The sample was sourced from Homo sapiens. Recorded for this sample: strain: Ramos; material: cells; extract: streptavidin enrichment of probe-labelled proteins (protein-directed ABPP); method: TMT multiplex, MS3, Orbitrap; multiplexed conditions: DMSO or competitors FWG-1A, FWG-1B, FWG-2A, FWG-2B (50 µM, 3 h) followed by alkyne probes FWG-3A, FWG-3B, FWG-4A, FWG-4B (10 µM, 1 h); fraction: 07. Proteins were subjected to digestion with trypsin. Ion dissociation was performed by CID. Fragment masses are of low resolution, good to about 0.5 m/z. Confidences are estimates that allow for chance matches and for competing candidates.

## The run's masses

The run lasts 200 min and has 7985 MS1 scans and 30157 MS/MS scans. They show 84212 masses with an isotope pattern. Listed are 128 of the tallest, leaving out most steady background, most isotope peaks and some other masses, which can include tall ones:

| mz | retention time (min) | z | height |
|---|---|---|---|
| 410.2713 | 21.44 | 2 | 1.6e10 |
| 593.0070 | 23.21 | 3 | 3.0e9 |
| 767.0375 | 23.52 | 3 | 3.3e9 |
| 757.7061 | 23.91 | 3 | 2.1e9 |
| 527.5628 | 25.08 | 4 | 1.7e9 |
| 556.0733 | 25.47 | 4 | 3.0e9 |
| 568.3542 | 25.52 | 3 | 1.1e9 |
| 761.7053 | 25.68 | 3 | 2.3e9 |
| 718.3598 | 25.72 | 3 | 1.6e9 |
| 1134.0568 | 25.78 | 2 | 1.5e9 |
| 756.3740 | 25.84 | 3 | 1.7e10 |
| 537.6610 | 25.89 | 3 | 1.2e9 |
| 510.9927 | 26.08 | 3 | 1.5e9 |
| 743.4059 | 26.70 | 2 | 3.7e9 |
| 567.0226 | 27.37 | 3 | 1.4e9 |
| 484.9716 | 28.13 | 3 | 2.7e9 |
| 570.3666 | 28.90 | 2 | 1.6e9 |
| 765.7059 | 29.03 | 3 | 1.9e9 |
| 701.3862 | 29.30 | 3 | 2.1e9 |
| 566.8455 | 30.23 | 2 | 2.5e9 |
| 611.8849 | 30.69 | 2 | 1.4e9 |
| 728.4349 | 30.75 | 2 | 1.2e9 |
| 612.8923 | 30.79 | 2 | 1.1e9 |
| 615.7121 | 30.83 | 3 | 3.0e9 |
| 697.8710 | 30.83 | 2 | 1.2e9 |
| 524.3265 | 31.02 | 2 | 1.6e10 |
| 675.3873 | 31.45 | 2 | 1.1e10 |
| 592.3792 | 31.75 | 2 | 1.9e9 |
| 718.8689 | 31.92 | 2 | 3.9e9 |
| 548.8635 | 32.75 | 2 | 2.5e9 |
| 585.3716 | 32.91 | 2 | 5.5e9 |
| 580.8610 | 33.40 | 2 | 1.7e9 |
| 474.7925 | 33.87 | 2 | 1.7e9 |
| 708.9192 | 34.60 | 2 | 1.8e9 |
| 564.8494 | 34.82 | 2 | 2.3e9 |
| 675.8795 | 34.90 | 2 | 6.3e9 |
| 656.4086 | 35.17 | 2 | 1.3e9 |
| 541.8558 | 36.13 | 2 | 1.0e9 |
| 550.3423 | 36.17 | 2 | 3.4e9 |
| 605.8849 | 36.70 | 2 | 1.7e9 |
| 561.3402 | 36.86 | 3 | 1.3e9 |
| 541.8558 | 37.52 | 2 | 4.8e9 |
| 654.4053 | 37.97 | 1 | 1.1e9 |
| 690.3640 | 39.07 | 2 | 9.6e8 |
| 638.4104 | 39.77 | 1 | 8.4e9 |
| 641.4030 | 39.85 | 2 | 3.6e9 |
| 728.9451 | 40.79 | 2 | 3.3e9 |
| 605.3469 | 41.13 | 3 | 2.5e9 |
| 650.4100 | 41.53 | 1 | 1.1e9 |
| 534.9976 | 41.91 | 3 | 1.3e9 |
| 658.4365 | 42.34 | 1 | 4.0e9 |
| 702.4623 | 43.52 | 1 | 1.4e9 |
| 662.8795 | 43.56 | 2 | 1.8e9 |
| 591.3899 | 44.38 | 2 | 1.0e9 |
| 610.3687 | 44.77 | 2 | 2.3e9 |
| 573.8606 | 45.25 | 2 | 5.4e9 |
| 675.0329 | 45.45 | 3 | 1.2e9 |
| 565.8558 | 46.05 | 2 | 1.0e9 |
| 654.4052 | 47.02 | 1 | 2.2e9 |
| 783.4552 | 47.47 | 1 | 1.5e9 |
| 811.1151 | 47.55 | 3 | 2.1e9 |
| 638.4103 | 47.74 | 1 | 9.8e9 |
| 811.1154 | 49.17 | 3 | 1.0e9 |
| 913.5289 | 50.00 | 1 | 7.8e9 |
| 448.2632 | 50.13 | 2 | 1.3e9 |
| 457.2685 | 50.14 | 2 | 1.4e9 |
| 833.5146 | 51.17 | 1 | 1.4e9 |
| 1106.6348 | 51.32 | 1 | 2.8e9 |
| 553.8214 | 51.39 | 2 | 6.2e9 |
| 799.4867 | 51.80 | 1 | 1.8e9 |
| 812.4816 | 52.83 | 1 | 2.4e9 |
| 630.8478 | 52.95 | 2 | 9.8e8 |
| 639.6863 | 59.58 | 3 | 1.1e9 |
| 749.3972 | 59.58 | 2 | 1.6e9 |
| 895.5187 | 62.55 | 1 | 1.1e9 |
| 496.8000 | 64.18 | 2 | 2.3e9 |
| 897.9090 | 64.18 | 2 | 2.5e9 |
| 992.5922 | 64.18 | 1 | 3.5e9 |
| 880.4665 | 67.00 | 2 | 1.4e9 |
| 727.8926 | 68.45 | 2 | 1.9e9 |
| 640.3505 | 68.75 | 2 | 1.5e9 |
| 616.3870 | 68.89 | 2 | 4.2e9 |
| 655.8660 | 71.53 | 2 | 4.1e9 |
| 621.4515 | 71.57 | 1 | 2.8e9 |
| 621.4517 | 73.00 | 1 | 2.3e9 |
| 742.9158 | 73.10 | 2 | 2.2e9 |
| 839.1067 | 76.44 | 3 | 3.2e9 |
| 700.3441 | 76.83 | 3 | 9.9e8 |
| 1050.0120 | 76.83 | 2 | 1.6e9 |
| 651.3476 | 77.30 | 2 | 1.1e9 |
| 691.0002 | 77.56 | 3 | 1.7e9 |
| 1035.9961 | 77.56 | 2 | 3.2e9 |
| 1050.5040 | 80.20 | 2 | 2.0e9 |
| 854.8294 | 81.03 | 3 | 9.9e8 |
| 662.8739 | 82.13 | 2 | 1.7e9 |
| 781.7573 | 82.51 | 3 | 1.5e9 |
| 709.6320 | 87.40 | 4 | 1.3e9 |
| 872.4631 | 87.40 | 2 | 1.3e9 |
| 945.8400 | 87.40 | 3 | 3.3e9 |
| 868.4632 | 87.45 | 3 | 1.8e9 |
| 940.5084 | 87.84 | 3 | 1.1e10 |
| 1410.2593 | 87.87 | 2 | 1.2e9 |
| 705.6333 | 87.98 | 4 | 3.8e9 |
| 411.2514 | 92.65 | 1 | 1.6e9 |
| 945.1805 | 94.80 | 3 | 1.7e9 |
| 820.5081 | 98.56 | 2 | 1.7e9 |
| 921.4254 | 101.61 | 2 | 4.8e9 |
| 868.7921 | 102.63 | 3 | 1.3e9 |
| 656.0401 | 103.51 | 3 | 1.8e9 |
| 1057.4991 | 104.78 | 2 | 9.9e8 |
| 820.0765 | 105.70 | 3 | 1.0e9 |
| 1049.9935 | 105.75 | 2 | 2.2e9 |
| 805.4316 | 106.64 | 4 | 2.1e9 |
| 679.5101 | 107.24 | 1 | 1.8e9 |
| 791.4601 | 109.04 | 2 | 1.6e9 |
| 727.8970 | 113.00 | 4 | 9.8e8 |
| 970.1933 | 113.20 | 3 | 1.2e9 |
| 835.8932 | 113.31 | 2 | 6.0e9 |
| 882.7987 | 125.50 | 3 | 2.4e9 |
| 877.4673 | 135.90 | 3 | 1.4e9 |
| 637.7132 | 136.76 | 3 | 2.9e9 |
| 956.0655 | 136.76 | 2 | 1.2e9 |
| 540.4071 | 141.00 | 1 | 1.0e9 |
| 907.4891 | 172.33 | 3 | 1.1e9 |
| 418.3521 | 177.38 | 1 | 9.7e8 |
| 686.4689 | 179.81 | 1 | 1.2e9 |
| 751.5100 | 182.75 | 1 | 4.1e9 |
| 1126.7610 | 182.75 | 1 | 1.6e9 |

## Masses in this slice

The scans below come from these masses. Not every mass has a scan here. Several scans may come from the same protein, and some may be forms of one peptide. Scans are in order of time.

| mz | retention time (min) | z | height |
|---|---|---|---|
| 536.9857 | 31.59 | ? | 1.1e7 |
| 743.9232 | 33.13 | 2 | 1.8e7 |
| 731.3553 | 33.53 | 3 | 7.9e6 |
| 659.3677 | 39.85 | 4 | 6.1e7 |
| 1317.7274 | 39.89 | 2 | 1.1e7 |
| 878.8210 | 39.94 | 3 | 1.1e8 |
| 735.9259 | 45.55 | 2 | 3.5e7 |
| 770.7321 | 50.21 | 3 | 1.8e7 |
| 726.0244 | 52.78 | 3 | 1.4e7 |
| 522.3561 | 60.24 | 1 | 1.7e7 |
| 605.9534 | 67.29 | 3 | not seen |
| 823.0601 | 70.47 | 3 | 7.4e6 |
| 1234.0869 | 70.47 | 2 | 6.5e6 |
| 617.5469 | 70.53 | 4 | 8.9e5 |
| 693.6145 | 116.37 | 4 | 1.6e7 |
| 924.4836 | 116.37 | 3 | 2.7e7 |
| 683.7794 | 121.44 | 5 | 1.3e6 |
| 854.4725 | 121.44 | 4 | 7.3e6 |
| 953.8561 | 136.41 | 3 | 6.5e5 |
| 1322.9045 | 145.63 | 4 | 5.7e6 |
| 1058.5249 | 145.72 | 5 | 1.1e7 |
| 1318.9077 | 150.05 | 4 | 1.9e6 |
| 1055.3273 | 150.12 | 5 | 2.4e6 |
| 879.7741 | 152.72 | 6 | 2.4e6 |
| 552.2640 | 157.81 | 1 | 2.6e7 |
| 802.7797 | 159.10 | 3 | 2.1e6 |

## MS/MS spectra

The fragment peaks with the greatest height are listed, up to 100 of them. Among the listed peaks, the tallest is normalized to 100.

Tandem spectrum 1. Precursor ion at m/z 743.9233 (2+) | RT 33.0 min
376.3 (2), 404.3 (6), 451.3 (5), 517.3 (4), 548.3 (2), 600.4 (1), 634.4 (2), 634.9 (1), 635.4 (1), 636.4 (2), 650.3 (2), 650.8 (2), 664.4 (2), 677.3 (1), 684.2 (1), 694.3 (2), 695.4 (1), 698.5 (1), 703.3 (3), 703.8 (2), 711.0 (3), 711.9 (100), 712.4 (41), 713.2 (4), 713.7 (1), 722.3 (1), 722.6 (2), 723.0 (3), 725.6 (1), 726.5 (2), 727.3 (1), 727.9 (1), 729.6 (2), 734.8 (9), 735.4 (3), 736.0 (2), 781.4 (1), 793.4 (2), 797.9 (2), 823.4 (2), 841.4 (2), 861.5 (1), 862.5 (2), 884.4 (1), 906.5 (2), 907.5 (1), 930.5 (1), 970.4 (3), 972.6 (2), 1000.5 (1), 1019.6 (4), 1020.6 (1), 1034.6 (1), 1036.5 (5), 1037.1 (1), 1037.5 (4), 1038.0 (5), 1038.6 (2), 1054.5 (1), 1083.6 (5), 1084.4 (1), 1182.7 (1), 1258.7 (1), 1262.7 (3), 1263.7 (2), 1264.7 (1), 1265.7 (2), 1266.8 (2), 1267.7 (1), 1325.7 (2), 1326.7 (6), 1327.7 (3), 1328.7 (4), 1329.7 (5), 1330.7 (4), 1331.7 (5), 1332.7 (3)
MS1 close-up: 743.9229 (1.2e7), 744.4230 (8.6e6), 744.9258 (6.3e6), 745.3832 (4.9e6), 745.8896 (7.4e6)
Sequences that fit:
#1 (+304.21)-VLM(+15.99)ENEK(+304.21) - fairly confident, 90%
Protein: Cyclin-dependent kinase 9 (CDK9, P50750)
Interpreted peaks: 451.3 y1 +K(+304.21) | 694.3 y3 +NE | 823.4 y4 +E | 970.4 y5 +M(+15.99) | 1083.6 y6 +L | 404.3 b1 +(+304.21)-V | 517.3 b2 +L | 1036.5 b6 | 1019.6 b6-NH3 | 376.3 a1 | 636.4 a3 | 734.8 p-H2O++ | 695.4 y3 isotope | 1020.6 b6-NH3 isotope | 1084.4 y6 isotope

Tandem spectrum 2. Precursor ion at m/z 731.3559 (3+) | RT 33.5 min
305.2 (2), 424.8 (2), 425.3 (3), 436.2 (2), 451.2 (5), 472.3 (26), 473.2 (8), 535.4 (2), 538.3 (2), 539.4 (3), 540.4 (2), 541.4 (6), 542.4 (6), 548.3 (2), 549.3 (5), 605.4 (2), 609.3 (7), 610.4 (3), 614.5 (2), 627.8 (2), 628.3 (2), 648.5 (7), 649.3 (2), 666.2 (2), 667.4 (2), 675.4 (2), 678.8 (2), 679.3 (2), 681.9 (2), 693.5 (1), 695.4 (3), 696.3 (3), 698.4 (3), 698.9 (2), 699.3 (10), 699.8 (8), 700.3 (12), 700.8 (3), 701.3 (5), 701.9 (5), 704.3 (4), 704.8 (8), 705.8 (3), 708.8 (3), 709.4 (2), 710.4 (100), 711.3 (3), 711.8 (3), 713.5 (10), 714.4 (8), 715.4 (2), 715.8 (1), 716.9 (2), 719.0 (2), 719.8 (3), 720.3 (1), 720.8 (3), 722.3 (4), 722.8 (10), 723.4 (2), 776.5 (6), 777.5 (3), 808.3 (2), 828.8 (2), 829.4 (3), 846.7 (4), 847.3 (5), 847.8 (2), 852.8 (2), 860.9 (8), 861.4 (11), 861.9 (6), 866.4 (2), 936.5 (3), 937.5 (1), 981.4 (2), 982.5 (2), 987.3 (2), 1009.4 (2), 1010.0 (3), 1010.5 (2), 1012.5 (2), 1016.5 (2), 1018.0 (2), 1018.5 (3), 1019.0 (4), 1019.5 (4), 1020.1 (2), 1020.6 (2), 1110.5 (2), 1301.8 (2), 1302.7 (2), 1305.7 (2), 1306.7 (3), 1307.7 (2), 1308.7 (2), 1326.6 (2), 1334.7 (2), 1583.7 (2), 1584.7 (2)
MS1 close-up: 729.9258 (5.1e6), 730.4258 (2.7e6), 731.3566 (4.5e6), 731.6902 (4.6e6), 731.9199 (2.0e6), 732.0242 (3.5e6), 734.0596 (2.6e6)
Sequences that fit:
#1 (+304.21)-MLVQC(+57.02)M(+15.99)QDQEHPSIR - confident, 99%
Protein: Importin-5 (IPO5, O00410)
Interpreted peaks: 472.3 y4 | 609.3 y5 +H | 305.2 y5++ | 866.4 y7 +QE | 981.4 y8 +D | 708.8 y11++ +C(+57.02)M(+15.99)Q | 436.2 b1 +(+304.21)-M | 549.3 b2 +L | 648.5 b3 +V | 776.5 b4 +Q | 936.5 b5 +C(+57.02) | 1326.6 b8 +M(+15.99)QD | 1583.7 b10 +QE | 861.4 b11++ +H | 473.2 y4 isotope | 610.4 y5 isotope | 649.3 b3 isotope | 777.5 b4 isotope | 937.5 b5 isotope | 1584.7 b10 isotope

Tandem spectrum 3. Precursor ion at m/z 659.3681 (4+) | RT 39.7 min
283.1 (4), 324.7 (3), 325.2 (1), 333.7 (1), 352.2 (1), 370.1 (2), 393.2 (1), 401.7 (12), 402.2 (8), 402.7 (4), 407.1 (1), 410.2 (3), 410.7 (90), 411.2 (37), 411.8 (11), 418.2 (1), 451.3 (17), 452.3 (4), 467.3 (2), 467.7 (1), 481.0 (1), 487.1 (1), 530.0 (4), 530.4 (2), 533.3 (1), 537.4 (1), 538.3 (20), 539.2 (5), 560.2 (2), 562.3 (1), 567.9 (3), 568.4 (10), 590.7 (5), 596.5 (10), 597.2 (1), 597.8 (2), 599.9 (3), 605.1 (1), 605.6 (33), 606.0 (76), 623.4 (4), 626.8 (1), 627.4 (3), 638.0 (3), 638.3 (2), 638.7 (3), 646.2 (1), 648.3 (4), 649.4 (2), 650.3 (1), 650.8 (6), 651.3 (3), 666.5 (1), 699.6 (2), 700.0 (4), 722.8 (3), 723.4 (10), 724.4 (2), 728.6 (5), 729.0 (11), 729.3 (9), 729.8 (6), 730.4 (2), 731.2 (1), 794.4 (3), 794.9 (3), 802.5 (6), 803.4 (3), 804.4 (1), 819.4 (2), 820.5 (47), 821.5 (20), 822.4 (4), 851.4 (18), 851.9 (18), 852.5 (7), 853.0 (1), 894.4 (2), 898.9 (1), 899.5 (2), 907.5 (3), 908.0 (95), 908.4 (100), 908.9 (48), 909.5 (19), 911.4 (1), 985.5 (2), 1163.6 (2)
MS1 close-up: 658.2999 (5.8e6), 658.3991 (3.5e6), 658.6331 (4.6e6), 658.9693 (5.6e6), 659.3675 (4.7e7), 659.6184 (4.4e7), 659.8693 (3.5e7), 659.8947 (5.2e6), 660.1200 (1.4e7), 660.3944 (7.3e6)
Sequences that fit:
#1 (+304.21)-K(+304.21)QAEETYENIPGQSK(+304.21) - confident, 99%
Protein: Importin-5 (IPO5, O00410)
Interpreted peaks: 451.3 y1 +K(+304.21) | 538.3 y2 +S | 723.4 y4 +GQ | 820.5 y5 +P | 410.7 y5++ | 794.4 b8++ | 851.9 b9++ +N | 908.0 b10++ +I | 802.5 y5-H2O | 452.3 y1 isotope | 539.2 y2 isotope | 724.4 y4 isotope | 821.5 y5 isotope

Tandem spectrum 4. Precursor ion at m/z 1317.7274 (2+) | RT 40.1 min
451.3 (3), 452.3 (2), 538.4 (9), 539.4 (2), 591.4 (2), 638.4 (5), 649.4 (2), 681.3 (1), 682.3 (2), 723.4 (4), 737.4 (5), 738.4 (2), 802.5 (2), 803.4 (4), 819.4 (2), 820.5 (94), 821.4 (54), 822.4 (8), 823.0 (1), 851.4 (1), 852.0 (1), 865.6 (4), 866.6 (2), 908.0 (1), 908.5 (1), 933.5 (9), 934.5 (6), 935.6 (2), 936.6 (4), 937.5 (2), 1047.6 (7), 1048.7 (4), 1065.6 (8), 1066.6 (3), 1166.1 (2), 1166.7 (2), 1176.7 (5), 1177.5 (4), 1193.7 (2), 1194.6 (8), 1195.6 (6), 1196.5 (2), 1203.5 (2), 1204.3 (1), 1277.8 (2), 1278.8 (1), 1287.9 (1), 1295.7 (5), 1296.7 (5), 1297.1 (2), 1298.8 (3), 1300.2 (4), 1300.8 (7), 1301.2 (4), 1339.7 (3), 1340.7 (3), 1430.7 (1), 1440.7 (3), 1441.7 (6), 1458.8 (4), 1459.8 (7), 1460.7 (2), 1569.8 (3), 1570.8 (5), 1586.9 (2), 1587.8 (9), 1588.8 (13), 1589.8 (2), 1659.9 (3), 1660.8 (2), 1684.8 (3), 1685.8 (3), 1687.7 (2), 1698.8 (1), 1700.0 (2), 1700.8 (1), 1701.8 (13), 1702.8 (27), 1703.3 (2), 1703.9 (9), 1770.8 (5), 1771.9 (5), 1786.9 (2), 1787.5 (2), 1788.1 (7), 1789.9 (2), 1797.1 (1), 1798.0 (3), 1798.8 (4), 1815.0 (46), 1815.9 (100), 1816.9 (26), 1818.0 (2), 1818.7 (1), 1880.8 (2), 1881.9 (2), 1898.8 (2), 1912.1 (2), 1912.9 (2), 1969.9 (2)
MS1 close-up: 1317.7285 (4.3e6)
Same neutral mass as scan 3, in a different charge state and at about the same time. Shared peaks include scan 3's y1, y2, y4 and y5.
Sequences that fit:
#1 (+304.21)-K(+304.21)QAEETYENIPGQSK(+304.21) - confident, 99%
Protein: Importin-5 (IPO5, O00410)
Interpreted peaks: 451.3 y1 +K(+304.21) | 538.4 y2 +S | 723.4 y4 +GQ | 820.5 y5 +P | 933.5 y6 +I | 1339.7 y9 +YEN | 737.4 b1 +(+304.21)-K(+304.21) | 865.6 b2 +Q | 936.6 b3 +A | 1065.6 b4 +E | 1194.6 b5 +E | 1295.7 b6 +T | 1458.8 b7 +Y | 1587.8 b8 +E | 1701.8 b9 +N | 1815.0 b10 +I | 1912.1 b11 +P | 803.4 y5-NH3 | 1277.8 b6-H2O | 1441.7 b7-NH3 | 1570.8 b8-NH3 | 1684.8 b9-NH3 | 1798.0 b10-NH3 | 539.4 y2 isotope | 738.4 b1 isotope | 821.4 y5 isotope | 866.6 b2 isotope | 934.5 y6 isotope | 937.5 b3 isotope | 1066.6 b4 isotope | 1195.6 b5 isotope | 1340.7 y9 isotope | 1685.8 b9-NH3 isotope | 1798.8 b10-NH3 isotope | 1912.9 b11 isotope

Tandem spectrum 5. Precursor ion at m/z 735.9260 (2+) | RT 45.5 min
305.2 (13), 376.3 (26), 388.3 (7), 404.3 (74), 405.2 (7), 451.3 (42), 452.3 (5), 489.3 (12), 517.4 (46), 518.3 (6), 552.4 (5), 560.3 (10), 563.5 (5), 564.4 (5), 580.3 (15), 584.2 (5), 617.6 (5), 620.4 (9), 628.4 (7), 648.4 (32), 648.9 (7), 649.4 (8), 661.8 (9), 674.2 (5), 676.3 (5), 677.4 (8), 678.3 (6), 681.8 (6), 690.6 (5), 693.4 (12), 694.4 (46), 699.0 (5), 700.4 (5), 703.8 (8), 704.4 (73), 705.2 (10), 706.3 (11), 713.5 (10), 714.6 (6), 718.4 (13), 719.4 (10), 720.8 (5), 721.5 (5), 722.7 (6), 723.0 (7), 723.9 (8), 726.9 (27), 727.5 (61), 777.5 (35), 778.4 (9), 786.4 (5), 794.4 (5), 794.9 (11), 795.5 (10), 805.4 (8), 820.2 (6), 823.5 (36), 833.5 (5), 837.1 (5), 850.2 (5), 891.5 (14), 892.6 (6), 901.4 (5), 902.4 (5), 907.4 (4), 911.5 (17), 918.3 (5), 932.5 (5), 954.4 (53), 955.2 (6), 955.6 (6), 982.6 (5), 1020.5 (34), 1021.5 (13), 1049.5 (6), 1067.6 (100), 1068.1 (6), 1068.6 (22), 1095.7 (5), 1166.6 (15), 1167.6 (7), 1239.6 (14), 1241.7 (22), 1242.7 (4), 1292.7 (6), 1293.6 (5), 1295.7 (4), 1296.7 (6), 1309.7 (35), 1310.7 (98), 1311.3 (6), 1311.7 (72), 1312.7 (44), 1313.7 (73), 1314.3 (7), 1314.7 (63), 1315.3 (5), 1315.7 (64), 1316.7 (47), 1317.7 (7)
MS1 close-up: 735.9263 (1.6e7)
Relative to scan 1, the neutral mass is about 15.99 Da lighter. Recurring here: scan 1's b1, b2, y1, y3 and y4. Shifted by that mass: scan 1's b6 to 1020.5, y5 to 954.4, y6 to 1067.6.
Sequences that fit:
#1 (+304.21)-VLMENEK(+304.21) - confident, 99%
Protein: Cyclin-dependent kinase 9 (CDK9, P50750)
Interpreted peaks: 451.3 y1 +K(+304.21) | 580.3 y2 +E | 694.4 y3 +N | 823.5 y4 +E | 954.4 y5 +M | 1067.6 y6 +L | 404.3 b1 +(+304.21)-V | 517.4 b2 +L | 648.4 b3 +M | 777.5 b4 +E | 891.5 b5 +N | 1020.5 b6 +E | 676.3 y3-H2O | 677.4 y3-NH3 | 805.4 y4-H2O | 1049.5 y6-H2O | 376.3 a1 | 489.3 a2 | 620.4 a3 | 726.9 p-H2O++ | 405.2 b1 isotope | 452.3 y1 isotope | 518.3 b2 isotope | 778.4 b4 isotope | 892.6 b5 isotope | 955.2 y5 isotope | 1021.5 b6 isotope

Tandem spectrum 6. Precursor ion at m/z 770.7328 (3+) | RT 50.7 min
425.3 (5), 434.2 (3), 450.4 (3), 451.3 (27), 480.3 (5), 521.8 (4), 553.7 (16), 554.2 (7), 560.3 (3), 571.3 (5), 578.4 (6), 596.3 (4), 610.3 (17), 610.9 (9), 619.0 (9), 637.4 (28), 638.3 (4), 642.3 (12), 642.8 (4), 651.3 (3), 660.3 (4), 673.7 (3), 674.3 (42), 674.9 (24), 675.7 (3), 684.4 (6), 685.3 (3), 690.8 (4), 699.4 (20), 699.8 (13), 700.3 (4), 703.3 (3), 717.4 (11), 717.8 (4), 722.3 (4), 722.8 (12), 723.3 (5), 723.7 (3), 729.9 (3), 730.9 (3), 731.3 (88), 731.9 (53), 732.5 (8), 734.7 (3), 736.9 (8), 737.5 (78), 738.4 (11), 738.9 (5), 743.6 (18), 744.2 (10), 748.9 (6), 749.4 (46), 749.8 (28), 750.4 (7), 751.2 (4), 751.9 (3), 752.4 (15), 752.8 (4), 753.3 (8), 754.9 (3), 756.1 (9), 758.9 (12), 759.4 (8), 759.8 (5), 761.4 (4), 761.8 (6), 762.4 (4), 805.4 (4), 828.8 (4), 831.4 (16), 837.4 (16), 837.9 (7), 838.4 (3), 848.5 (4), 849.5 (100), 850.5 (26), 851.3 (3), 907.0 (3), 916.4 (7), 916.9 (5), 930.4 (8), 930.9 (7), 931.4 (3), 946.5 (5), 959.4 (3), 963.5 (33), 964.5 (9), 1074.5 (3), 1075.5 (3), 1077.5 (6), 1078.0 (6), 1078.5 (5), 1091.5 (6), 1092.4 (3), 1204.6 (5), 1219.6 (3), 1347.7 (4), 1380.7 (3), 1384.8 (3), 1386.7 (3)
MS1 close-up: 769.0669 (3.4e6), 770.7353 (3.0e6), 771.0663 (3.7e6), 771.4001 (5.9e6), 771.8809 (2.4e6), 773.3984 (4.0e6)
Sequences that fit:
#1 (+304.21)-EHIM(+15.99)QM(+15.99)LQNPDWK(+304.21) - confident, 99%
Protein: Importin-5 (IPO5, O00410)
Interpreted peaks: 451.3 y1 +K(+304.21) | 637.4 y2 +W | 752.4 y3 +D | 849.5 y4 +P | 963.5 y5 +N | 1091.5 y6 +Q | 1204.6 y7 +L | 434.2 b1 +(+304.21)-E | 571.3 b2 +H | 684.4 b3 +I | 831.4 b4 +M(+15.99) | 959.4 b5 +Q | 553.7 b6++ +M(+15.99) | 1219.6 b7 +L | 610.3 b7++ | 1347.7 b8 +Q | 674.3 b8++ | 731.3 b9++ +N | 837.4 b11++ +PD | 930.4 b12++ +W | 946.5 y5-NH3 | 722.8 b9-NH3++ or b9-H2O++ | 638.3 y2 isotope | 685.3 b3 isotope | 850.5 y4 isotope | 964.5 y5 isotope | 1092.4 y6 isotope

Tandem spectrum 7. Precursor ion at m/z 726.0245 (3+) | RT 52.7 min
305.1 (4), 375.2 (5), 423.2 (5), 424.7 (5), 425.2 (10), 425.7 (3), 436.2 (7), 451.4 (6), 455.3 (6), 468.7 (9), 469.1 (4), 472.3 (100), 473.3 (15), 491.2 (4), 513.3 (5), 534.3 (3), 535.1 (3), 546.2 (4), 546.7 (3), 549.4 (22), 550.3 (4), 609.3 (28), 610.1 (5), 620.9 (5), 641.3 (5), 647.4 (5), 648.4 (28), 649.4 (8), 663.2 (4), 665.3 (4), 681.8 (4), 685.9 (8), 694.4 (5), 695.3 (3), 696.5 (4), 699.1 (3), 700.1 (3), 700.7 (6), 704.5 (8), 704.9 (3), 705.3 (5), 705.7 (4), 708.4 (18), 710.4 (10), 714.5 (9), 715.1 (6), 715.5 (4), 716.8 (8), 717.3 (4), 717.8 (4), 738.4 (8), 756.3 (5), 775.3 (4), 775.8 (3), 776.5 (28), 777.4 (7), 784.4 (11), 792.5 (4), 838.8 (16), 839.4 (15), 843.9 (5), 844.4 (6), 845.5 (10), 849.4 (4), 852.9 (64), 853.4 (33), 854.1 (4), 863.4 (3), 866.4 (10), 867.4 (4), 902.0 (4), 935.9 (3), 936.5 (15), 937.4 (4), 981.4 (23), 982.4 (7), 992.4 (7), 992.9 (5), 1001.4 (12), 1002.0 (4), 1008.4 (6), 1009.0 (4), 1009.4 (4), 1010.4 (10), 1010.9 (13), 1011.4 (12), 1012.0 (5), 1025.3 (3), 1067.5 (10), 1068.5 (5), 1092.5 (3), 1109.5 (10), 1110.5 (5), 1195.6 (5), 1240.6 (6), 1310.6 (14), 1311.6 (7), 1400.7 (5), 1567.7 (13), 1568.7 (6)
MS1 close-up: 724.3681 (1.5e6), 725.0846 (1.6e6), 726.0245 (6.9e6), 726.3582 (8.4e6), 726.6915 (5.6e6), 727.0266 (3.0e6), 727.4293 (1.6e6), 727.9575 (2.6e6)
Compared with scan 2, this peptide measures about 15.99 Da lighter. Recurring here: scan 2's b3, b4, b5, y4, y5, y5++, y7 and y8. Shifted by that mass: that scan's b8 to 1310.6, b10 to 1567.7.
Sequences that fit:
#1 (+304.21)-MLVQC(+57.02)MQDQEHPSIR - confident, 99%
Protein: Importin-5 (IPO5, O00410)
Interpreted peaks: 375.2 y3 +SIR | 472.3 y4 +P | 609.3 y5 +H | 305.1 y5++ | 738.4 y6 +E | 866.4 y7 +Q | 981.4 y8 +D | 491.2 y8++ | 1109.5 y9 +Q | 1240.6 y10 +M | 620.9 y10++ | 1400.7 y11 +C(+57.02) | 436.2 b1 +(+304.21)-M | 549.4 b2 +L | 648.4 b3 +V | 776.5 b4 +Q | 936.5 b5 +C(+57.02) | 1067.5 b6 +M | 1195.6 b7 +Q | 1310.6 b8 +D | 1567.7 b10 +QE | 784.4 b10++ | 852.9 b11++ +H | 1001.4 b14++ +PSI | 455.3 y4-NH3 | 849.4 y7-NH3 | 425.2 y7-NH3++ or y7-H2O++ | 473.3 y4 isotope | 550.3 b2 isotope | 649.4 b3 isotope | 777.4 b4 isotope | 867.4 y7 isotope | 937.4 b5 isotope | 982.4 y8 isotope | 1068.5 b6 isotope | 1110.5 y9 isotope | 1311.6 b8 isotope | 1568.7 b10 isotope

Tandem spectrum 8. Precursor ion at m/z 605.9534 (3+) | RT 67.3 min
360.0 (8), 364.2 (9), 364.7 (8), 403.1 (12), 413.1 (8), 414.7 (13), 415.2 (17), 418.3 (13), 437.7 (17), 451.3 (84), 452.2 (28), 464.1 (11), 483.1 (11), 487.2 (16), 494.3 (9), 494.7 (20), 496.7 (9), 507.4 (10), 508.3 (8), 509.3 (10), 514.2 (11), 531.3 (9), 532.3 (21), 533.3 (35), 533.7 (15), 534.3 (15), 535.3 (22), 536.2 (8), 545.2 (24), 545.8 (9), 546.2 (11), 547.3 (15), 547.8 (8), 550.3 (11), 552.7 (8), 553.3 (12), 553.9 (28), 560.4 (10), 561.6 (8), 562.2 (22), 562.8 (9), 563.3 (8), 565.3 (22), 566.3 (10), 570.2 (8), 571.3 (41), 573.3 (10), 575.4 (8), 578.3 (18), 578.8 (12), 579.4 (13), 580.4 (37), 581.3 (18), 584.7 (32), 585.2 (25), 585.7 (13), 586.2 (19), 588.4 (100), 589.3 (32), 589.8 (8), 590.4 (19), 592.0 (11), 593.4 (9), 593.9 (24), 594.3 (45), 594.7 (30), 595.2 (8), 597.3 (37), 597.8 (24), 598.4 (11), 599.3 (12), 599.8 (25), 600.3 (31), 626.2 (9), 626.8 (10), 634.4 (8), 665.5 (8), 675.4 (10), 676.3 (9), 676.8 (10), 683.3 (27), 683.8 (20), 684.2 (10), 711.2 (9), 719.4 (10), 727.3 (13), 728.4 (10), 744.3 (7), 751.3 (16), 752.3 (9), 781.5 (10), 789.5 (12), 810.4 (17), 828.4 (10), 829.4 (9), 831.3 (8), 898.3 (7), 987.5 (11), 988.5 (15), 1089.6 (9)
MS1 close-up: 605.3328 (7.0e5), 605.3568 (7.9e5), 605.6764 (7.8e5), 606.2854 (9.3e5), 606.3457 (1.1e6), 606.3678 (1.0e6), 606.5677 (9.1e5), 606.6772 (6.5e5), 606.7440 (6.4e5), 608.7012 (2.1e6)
Sequences that fit:
#1 (+304.21)-VWEAQM(+15.99)WTC(+57.02)ER - fairly confident, 90%
Protein: Aladin (AAAS, Q9NRG9)
Interpreted peaks: 464.1 y3 +C(+57.02)ER | 565.3 y4 +T | 751.3 y5 +W | 898.3 y6 +M(+15.99) | 719.4 b3 +(+304.21)-VWE | 533.3 b6++ +AQM(+15.99) | 600.3 p-H2O+++ | 566.3 y4 isotope | 752.3 y5 isotope

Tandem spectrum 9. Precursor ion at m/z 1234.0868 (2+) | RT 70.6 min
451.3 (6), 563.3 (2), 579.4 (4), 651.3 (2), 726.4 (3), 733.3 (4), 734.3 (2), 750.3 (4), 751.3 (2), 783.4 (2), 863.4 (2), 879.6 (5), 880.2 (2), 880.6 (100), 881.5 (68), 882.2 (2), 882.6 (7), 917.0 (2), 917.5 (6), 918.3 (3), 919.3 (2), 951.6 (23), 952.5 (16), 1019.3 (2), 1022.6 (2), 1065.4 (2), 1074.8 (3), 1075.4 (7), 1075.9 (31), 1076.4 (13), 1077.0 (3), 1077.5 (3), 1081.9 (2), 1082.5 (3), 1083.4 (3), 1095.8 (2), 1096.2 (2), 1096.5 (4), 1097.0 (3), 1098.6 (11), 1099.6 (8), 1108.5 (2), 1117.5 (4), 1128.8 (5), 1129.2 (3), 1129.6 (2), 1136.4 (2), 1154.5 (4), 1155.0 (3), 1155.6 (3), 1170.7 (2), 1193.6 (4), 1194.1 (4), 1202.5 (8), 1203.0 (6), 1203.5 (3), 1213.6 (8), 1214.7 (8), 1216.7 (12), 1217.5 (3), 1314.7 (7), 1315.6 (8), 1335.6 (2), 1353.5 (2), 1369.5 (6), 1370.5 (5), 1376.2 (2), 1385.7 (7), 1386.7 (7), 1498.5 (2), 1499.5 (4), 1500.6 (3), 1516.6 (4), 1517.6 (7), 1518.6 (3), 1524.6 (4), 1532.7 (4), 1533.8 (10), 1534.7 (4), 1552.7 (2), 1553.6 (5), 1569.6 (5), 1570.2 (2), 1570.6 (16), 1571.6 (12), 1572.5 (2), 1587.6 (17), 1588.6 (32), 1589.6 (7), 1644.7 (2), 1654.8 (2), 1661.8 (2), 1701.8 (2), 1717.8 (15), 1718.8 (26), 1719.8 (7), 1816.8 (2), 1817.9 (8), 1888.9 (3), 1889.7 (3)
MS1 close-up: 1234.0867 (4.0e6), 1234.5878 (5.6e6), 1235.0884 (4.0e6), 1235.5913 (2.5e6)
Sequences that fit:
#1 YAAC(+57.02)NAVGQM(+15.99)ATDFAPGFQK(+304.21) - confident, 99%
Protein: Importin-5 (IPO5, O00410)
Interpreted peaks: 451.3 y1 +K(+304.21) | 579.4 y2 +Q | 726.4 y3 +F | 783.4 y4 +G | 880.6 y5 +P | 951.6 y6 +A | 1098.6 y7 +F | 1213.6 y8 +D | 1314.7 y9 +T | 1385.7 y10 +A | 1532.7 y11 +M(+15.99) | 1717.8 y13 +GQ | 1816.8 y14 +V | 651.3 b6 | 750.3 b7 +V | 1082.5 b10 +GQM(+15.99) | 1369.5 b13 +ATD | 1516.6 b14 +F | 1587.6 b15 +A | 1888.9 b18 +PGF | 863.4 y5-NH3 | 733.3 b7-NH3 | 917.5 b9-H2O | 1065.4 b10-NH3 | 1136.4 b11-NH3 | 1498.5 b14-H2O | 1499.5 b14-NH3 | 1569.6 b15-H2O | 1570.6 b15-NH3 | 734.3 b7-NH3 isotope | 751.3 b7 isotope | 881.5 y5 isotope | 952.5 y6 isotope | 1099.6 y7 isotope | 1370.5 b13 isotope | 1386.7 y10 isotope | 1500.6 b14-NH3 isotope | 1571.6 b15-NH3 isotope | 1889.7 b18 isotope

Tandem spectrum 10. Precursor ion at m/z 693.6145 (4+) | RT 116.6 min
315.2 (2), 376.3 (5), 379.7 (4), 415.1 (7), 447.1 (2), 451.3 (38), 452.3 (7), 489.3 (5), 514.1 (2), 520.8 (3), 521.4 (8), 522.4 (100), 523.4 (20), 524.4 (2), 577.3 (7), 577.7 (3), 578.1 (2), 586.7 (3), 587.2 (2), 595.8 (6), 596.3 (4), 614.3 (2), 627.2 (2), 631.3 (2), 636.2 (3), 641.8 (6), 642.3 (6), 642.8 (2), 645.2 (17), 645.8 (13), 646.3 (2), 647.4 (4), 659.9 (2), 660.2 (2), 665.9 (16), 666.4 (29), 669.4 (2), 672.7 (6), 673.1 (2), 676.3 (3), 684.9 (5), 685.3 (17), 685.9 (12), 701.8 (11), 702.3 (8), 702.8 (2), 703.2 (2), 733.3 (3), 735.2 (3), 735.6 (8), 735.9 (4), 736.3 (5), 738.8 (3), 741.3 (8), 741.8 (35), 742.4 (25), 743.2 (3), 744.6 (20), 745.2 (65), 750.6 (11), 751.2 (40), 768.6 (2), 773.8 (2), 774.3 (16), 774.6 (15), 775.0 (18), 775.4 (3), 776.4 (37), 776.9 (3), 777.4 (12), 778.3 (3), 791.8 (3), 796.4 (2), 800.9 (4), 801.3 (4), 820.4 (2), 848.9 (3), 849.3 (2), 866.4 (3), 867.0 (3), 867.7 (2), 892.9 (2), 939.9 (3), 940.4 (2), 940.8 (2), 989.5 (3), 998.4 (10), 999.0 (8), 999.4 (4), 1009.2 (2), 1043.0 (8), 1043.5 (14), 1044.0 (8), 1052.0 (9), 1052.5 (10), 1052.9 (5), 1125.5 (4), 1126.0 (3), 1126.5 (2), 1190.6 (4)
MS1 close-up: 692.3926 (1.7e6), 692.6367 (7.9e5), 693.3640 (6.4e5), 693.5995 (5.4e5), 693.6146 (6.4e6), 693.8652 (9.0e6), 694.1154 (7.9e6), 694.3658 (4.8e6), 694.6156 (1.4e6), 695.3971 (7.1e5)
Sequences that fit:
#1 (+304.21)-AIGTEPDSDVLSEIM(+15.99)HSFAK(+304.21) - confident, 99%
Protein: Importin-5 (IPO5, O00410)
Interpreted peaks: 451.3 y1 +K(+304.21) | 522.4 y2 +A | 669.4 y3 +F | 685.3 y9++ | 741.8 y10++ +L | 848.9 y12++ +DV | 998.4 y15++ +PDS | 666.4 y15+++ | 376.3 b1 +(+304.21)-A | 489.3 b2 +I | 647.4 b4 +GT | 776.4 b5 +E | 1190.6 b9 | 645.2 b10++ +V | 701.8 b11++ +L | 745.2 b12++ +S | 1052.5 b17++ | 452.3 y1 isotope | 523.4 y2 isotope

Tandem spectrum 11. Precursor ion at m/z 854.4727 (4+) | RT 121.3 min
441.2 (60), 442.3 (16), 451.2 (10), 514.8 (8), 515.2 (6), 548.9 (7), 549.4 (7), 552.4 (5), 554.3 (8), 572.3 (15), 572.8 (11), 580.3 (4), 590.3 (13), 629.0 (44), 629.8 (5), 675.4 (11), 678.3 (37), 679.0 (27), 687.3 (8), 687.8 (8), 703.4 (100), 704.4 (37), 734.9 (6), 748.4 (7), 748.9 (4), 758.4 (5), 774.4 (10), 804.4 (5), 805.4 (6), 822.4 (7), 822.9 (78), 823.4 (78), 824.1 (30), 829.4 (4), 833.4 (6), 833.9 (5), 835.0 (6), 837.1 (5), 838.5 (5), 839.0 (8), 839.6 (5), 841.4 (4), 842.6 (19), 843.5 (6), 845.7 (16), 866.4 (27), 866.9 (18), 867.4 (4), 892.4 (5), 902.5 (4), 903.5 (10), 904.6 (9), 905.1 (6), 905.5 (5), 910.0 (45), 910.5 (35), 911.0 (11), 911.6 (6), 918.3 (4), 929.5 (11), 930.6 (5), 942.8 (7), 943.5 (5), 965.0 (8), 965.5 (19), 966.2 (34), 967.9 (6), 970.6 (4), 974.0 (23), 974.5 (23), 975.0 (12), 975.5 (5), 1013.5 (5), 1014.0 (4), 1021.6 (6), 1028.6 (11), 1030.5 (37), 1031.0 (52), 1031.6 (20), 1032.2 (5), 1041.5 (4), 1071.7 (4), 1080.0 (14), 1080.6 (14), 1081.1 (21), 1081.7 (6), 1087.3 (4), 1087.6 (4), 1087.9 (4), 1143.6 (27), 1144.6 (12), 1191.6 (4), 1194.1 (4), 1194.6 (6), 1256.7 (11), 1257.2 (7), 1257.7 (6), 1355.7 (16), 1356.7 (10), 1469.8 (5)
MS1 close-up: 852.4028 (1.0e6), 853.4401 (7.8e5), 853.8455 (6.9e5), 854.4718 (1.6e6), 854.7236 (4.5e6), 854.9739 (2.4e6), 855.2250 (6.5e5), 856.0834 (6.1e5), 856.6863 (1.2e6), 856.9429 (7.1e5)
Sequences that fit:
#1 (+304.21)-GLDIPEVDLVIQSSPPK(+304.21)DVESYIHR - confident, 99%
Protein: Nucleolar RNA helicase 2 (DDX21, Q9NR30)
Interpreted peaks: 675.4 y5 | 804.4 y6 +E | 903.5 y7 +V | 774.4 y10++ +PK(+304.21)D | 822.9 y11++ +P | 866.4 y12++ +S | 910.0 y13++ +S | 1031.0 y15++ +IQ | 1080.6 y16++ +V | 590.3 b3 +(+304.21)-GLD | 703.4 b4 +I | 929.5 b6 +PE | 1028.6 b7 +V | 1143.6 b8 +D | 629.0 b9++ +L | 1355.7 b10 +V | 842.6 b13++ +IQS | 1081.1 b24+++ | 965.0 y14-H2O++ | 974.0 y14++ or b16-H2O++ | 1256.7 b9 or b18++ | 704.4 b4 isotope | 930.6 b6 isotope | 1144.6 b8 isotope

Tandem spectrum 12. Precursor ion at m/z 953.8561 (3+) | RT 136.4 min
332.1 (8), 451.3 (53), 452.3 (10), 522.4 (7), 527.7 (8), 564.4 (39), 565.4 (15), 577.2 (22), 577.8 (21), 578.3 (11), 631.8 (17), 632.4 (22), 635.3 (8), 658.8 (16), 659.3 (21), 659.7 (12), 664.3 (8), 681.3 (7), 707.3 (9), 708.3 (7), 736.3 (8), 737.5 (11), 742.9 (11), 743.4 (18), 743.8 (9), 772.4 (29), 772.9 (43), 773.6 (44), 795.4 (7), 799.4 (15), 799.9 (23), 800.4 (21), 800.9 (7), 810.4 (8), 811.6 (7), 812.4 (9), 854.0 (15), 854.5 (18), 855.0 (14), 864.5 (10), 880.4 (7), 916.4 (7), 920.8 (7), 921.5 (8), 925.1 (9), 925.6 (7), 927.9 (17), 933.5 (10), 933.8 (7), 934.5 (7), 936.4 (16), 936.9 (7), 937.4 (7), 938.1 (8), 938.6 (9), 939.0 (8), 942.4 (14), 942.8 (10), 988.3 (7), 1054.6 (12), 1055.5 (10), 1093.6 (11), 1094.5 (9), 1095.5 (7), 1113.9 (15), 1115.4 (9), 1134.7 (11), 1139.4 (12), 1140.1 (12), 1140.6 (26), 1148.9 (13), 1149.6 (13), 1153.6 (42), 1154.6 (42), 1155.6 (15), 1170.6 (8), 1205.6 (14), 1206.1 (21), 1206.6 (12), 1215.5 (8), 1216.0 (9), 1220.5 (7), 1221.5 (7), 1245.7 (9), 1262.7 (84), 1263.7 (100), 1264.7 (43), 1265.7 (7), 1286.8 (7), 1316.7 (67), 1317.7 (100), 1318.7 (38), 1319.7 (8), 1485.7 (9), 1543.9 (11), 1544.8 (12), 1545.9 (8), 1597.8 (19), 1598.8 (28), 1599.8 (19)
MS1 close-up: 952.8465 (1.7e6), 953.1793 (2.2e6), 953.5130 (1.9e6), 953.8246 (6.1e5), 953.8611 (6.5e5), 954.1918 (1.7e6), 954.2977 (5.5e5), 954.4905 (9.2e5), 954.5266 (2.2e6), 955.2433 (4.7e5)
Sequences that fit:
#1 (+304.21)-LSSAFDEVYPALPSDVQTAIK(+304.21) - confident, 99%
Protein: Importin-5 (IPO5, O00410)
Interpreted peaks: 451.3 y1 +K(+304.21) | 564.4 y2 +I | 635.3 y3 +A | 736.3 y4 +T | 864.5 y5 +Q | 1262.7 y9 | 631.8 y9++ | 1543.9 y12 +PAL | 772.9 y12++ | 854.5 y13++ +Y | 1134.7 y18++ | 810.4 b5 | 925.6 b6 +D | 1054.6 b7 +E | 1153.6 b8 +V | 1316.7 b9 +Y | 707.3 b10++ +P | 743.4 b11++ +A | 1597.8 b12 +L | 799.9 b12++ | 1148.9 b19++ | 1205.6 b20++ +I | 452.3 y1 isotope | 565.4 y2 isotope | 1055.5 b7 isotope | 1544.8 y12 isotope

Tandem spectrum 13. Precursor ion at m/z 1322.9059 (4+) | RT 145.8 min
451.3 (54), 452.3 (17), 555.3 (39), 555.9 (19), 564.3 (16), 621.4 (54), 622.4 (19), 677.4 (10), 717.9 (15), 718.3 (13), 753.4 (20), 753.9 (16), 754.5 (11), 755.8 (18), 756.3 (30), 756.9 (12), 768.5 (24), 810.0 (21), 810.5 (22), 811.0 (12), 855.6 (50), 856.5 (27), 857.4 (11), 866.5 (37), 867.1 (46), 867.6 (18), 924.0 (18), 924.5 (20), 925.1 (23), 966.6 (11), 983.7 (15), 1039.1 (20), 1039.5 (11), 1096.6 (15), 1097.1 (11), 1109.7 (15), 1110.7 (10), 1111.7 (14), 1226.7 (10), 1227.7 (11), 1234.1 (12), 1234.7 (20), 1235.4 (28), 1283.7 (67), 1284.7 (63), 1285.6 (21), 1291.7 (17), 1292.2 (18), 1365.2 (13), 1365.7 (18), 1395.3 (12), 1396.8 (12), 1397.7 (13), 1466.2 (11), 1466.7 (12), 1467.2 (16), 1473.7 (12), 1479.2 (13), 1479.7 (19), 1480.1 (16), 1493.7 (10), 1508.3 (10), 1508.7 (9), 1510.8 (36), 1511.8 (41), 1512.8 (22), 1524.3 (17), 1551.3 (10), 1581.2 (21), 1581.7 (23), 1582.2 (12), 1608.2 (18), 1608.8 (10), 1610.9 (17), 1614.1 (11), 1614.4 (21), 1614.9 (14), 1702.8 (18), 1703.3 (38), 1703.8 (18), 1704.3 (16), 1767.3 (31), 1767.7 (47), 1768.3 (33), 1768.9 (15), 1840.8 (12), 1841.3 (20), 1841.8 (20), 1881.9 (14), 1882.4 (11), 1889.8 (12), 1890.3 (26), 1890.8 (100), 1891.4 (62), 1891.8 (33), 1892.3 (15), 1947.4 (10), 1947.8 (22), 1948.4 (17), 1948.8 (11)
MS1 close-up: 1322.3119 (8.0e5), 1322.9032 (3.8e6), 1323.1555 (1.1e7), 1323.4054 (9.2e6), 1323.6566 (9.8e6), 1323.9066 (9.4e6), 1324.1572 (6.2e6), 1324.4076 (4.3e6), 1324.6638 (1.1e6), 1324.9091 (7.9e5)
Sequences that fit:
#1 (+304.21)-TASIK(+304.21)PEVALLDTQDM(+15.99)ENM(+15.99)SDDDGWEFVNLGDQQSFGIK(+304.21) - confident, 99%
Protein: Importin-5 (IPO5, O00410)
Interpreted peaks: 451.3 y1 +K(+304.21) | 621.4 y3 +GI | 768.5 y4 +F | 855.6 y5 +S | 983.7 y6 +Q | 1111.7 y7 +Q | 1226.7 y8 +D | 1283.7 y9 +G | 1396.8 y10 +L | 1510.8 y11 +N | 677.4 b4 | 1109.7 b5 +K(+304.21) | 555.3 b5++ | 753.4 b9++ | 866.5 b11++ +LL | 924.0 b12++ +D | 1365.2 b19++ | 1581.2 b23++ | 1702.8 b25++ +GW | 1767.3 b26++ +E | 1947.4 b29++ +FVN | 966.6 y6-NH3 | 564.3 b3 or y2 | 452.3 y1 isotope | 622.4 y3 isotope | 856.5 y5 isotope | 1110.7 b5 isotope | 1284.7 y9 isotope | 1397.7 y10 isotope | 1511.8 y11 isotope

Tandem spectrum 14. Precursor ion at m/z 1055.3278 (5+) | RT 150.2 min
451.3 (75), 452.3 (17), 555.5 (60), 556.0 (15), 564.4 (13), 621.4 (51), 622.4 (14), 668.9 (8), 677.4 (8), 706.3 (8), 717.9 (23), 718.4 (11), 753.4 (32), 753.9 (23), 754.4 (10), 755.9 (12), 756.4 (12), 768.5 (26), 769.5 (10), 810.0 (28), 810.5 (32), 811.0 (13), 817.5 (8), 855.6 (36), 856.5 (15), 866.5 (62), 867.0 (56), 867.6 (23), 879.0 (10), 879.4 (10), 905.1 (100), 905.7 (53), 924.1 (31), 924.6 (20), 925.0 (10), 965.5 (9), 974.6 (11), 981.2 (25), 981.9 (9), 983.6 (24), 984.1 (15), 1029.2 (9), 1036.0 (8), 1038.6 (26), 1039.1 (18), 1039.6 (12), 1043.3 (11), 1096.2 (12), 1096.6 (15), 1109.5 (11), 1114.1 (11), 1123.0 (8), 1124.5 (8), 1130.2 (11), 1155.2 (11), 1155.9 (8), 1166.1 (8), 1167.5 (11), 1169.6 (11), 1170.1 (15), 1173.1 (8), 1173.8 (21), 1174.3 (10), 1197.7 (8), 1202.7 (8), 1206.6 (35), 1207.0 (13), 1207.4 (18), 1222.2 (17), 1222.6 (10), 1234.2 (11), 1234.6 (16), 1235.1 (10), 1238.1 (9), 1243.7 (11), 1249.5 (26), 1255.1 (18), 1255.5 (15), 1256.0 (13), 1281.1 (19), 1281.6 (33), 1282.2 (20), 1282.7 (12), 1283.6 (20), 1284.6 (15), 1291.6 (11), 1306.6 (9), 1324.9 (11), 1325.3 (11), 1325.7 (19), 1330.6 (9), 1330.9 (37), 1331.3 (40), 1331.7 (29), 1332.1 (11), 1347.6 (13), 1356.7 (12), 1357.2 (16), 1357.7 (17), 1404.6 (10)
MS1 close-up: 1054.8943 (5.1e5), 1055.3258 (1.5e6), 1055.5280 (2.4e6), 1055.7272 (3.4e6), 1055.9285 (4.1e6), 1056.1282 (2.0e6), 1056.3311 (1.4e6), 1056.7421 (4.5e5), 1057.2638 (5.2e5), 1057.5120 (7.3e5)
Against scan 13, this peptide measures about 15.99 Da lighter. The peaks in common include scan 13's b11++, b12++, y1, y3, y4, y5, y6 and y9. Moved by the same mass, divided by the ion's charge: scan 13's b19++ to 1356.7.
Sequences that fit:
#1 (+304.21)-TASIK(+304.21)PEVALLDTQDM(+15.99)ENMSDDDGWEFVNLGDQQSFGIK(+304.21) - fairly confident, 85%
#2 (+304.21)-TASIK(+304.21)PEVALLDTQDMENM(+15.99)SDDDGWEFVNLGDQQSFGIK(+304.21) - doubtful, 15%
Protein: Importin-5 (IPO5, O00410)
Interpreted peaks under the best match: 451.3 y1 +K(+304.21) | 621.4 y3 +GI | 768.5 y4 +F | 855.6 y5 +S | 983.6 y6 +Q | 1283.6 y9 +GDQ | 1123.0 y17++ | 1281.1 y20++ +SDD | 677.4 b4 | 555.5 b5++ +K(+304.21) | 753.4 b9++ | 810.5 b10++ +L | 866.5 b11++ +L | 924.1 b12++ +D | 974.6 b13++ +T | 1038.6 b14++ +Q | 1096.2 b15++ +D | 1234.2 b17++ +M(+15.99)E | 1356.7 b19++ +NM | 564.4 b3 or y2 | 452.3 y1 isotope | 622.4 y3 isotope | 769.5 y4 isotope | 856.5 y5 isotope | 1284.6 y9 isotope

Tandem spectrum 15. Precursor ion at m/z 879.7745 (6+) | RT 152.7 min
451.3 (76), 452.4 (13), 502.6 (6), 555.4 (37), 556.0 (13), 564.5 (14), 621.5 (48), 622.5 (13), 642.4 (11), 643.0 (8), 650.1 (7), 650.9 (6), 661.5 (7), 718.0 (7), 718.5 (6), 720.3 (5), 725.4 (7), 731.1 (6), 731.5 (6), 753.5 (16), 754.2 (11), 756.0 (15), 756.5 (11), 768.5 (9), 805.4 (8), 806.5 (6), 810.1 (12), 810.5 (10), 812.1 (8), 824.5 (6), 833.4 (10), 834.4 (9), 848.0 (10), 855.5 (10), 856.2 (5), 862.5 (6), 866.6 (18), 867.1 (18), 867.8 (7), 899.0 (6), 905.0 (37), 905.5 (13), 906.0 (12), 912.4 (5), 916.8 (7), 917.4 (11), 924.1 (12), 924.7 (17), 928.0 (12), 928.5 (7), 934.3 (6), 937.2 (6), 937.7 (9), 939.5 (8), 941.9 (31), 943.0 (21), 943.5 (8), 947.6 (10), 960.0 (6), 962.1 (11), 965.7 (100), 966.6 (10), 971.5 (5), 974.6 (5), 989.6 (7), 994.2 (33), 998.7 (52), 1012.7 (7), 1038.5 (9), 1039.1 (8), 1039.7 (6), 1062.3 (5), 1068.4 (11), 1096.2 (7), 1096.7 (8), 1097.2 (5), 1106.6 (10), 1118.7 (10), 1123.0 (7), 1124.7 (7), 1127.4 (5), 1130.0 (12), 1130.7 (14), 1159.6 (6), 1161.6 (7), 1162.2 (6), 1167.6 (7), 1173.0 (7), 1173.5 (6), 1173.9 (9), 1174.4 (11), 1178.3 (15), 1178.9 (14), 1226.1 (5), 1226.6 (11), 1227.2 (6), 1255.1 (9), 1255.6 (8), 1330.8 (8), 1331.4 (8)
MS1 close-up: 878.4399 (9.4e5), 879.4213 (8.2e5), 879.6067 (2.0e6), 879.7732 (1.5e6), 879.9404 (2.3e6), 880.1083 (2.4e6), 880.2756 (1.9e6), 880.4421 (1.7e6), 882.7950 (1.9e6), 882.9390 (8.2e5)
Sequences that fit:
#1 (+304.21)-TASIK(+304.21)PEVALLDTQDMENM(+15.99)SDDDGWEFVNLGDQQSFGIK(+304.21) picked at isotope +1 - leaning, 80%
#2 (+304.21)-TASIK(+304.21)PEVALLDTQDM(+15.99)ENMSDDDGWEFVNLGDQQSFGIK(+304.21) picked at isotope +1 - doubtful, 10%
#3 (+304.21)-TASIK(+304.21)PEVALLDTQDMENMSDDDGW(+15.99)EFVNLGDQQSFGIK(+304.21) picked at isotope +1 - doubtful, 5%
Protein: Importin-5 (IPO5, O00410)
Interpreted peaks under the best match: 451.3 y1 +K(+304.21) | 621.5 y3 +GI | 768.5 y4 +F | 855.5 y5 +S | 1226.6 y8 +DQQ | 642.4 y9++ +G | 756.0 y11++ +NL | 555.4 b5++ | 753.5 b9++ | 810.1 b10++ +L | 866.6 b11++ +L | 924.1 b12++ +D | 564.5 y2 or b3 | 965.7 y6-H2O or b13-H2O++ | 452.4 y1 isotope | 622.5 y3 isotope

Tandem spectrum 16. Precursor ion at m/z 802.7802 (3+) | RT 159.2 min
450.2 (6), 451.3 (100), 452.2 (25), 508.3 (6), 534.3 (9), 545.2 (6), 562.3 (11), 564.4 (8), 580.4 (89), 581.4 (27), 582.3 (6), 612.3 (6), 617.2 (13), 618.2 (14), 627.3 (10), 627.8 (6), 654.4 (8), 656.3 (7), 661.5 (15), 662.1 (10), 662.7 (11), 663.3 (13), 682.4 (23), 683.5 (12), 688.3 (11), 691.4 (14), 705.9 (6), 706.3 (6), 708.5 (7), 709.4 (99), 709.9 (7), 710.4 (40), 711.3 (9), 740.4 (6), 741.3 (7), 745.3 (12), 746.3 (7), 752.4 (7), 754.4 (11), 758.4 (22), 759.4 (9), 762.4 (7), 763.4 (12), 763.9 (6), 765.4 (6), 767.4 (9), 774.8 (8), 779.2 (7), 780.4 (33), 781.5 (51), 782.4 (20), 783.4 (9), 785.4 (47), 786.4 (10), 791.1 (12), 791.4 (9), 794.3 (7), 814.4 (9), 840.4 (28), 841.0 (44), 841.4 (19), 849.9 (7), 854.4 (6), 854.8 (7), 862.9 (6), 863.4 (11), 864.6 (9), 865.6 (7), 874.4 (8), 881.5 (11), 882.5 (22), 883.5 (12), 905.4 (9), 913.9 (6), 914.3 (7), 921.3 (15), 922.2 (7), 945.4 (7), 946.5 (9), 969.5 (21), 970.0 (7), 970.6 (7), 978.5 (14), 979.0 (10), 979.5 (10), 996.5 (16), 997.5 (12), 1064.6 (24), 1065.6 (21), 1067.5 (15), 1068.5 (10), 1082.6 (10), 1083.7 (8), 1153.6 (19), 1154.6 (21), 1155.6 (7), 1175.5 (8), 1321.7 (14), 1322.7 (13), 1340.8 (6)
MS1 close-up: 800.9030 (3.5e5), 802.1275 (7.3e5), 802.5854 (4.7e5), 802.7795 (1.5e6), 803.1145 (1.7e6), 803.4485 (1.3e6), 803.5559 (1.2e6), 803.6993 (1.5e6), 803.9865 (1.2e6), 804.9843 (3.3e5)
Sequences that fit:
#1 LVLEQVVTSIASVADTAEEK(+304.21) - confident, 99%
Protein: Importin-5 (IPO5, O00410)
Interpreted peaks: 451.3 y1 +K(+304.21) | 580.4 y2 +E | 709.4 y3 +E | 780.4 y4 +A | 881.5 y5 +T | 996.5 y6 +D | 1067.5 y7 +A | 534.3 y7++ | 627.3 y9++ +SV | 663.3 y10++ +A | 862.9 y14++ | 682.4 b6 | 781.5 b7 +V | 882.5 b8 +T | 1082.6 b10 +SI | 1153.6 b11 +A | 705.9 b14++ +SVA | 814.4 b16++ +DT | 979.0 b19++ +AEE | 562.3 y2-H2O | 762.4 y4-H2O | 1064.6 b10-H2O | 1321.7 b13-H2O | 840.4 b17-H2O++ | 969.5 b9 or b19-H2O++ | 452.2 y1 isotope | 581.4 y2 isotope | 683.5 b6 isotope | 782.4 b7 isotope | 883.5 b8 isotope | 997.5 y6 isotope | 1068.5 y7 isotope | 1083.7 b10 isotope | 1322.7 b13-H2O isotope

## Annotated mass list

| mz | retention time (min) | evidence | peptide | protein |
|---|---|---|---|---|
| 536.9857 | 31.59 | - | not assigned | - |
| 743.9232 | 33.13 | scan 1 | (+304.21)-VLM(+15.99)ENEK(+304.21) | CDK9 |
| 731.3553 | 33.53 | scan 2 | (+304.21)-MLVQC(+57.02)M(+15.99)QDQEHPSIR | IPO5 |
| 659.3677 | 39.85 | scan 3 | (+304.21)-K(+304.21)QAEETYENIPGQSK(+304.21) | IPO5 |
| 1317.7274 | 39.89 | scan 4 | (+304.21)-K(+304.21)QAEETYENIPGQSK(+304.21) | IPO5 |
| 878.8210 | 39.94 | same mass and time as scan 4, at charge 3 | (+304.21)-K(+304.21)QAEETYENIPGQSK(+304.21) | IPO5 |
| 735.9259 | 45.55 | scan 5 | (+304.21)-VLMENEK(+304.21) | CDK9 |
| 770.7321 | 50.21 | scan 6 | (+304.21)-EHIM(+15.99)QM(+15.99)LQNPDWK(+304.21) | IPO5 |
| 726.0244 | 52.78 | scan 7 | (+304.21)-MLVQC(+57.02)MQDQEHPSIR | IPO5 |
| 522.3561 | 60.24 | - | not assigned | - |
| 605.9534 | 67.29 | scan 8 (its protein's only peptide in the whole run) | (+304.21)-VWEAQM(+15.99)WTC(+57.02)ER | AAAS (rests on one peptide) |
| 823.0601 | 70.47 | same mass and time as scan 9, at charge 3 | YAAC(+57.02)NAVGQM(+15.99)ATDFAPGFQK(+304.21) | IPO5 |
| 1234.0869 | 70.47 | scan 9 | YAAC(+57.02)NAVGQM(+15.99)ATDFAPGFQK(+304.21) | IPO5 |
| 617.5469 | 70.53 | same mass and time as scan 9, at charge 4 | YAAC(+57.02)NAVGQM(+15.99)ATDFAPGFQK(+304.21) | IPO5 |
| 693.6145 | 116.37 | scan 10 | (+304.21)-AIGTEPDSDVLSEIM(+15.99)HSFAK(+304.21) | IPO5 |
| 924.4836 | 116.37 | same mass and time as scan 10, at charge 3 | (+304.21)-AIGTEPDSDVLSEIM(+15.99)HSFAK(+304.21) | IPO5 |
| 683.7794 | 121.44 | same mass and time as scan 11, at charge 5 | (+304.21)-GLDIPEVDLVIQSSPPK(+304.21)DVESYIHR | DDX21 |
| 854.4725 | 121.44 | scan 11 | (+304.21)-GLDIPEVDLVIQSSPPK(+304.21)DVESYIHR | DDX21 |
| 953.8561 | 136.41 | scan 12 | (+304.21)-LSSAFDEVYPALPSDVQTAIK(+304.21) | IPO5 |
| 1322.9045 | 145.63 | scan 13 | (+304.21)-TASIK(+304.21)PEVALLDTQDM(+15.99)ENM(+15.99)SDDDGWEFVNLGDQQSFGIK(+304.21) | IPO5 |
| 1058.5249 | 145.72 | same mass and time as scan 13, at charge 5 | (+304.21)-TASIK(+304.21)PEVALLDTQDM(+15.99)ENM(+15.99)SDDDGWEFVNLGDQQSFGIK(+304.21) | IPO5 |
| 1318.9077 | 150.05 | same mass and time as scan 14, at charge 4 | (+304.21)-TASIK(+304.21)PEVALLDTQDM(+15.99)ENMSDDDGWEFVNLGDQQSFGIK(+304.21) (site uncertain) | IPO5 |
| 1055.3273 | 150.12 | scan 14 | (+304.21)-TASIK(+304.21)PEVALLDTQDM(+15.99)ENMSDDDGWEFVNLGDQQSFGIK(+304.21) (site uncertain) | IPO5 |
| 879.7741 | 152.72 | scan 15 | (+304.21)-TASIK(+304.21)PEVALLDTQDMENM(+15.99)SDDDGWEFVNLGDQQSFGIK(+304.21) picked at isotope +1 (site uncertain) | IPO5 |
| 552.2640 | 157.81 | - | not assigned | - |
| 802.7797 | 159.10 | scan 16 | LVLEQVVTSIASVADTAEEK(+304.21) | IPO5 |

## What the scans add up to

- Scans 2, 3, 4, 6, 7, 9, 10, 12, 13, 14, 15 and 16: 8 peptides of Importin-5 (IPO5, O00410). These scans cover residues 27-41, 70-90, 176-190, 361-373, 417-436, 507-526, 633-671 and 756-775 of its 1097 residues.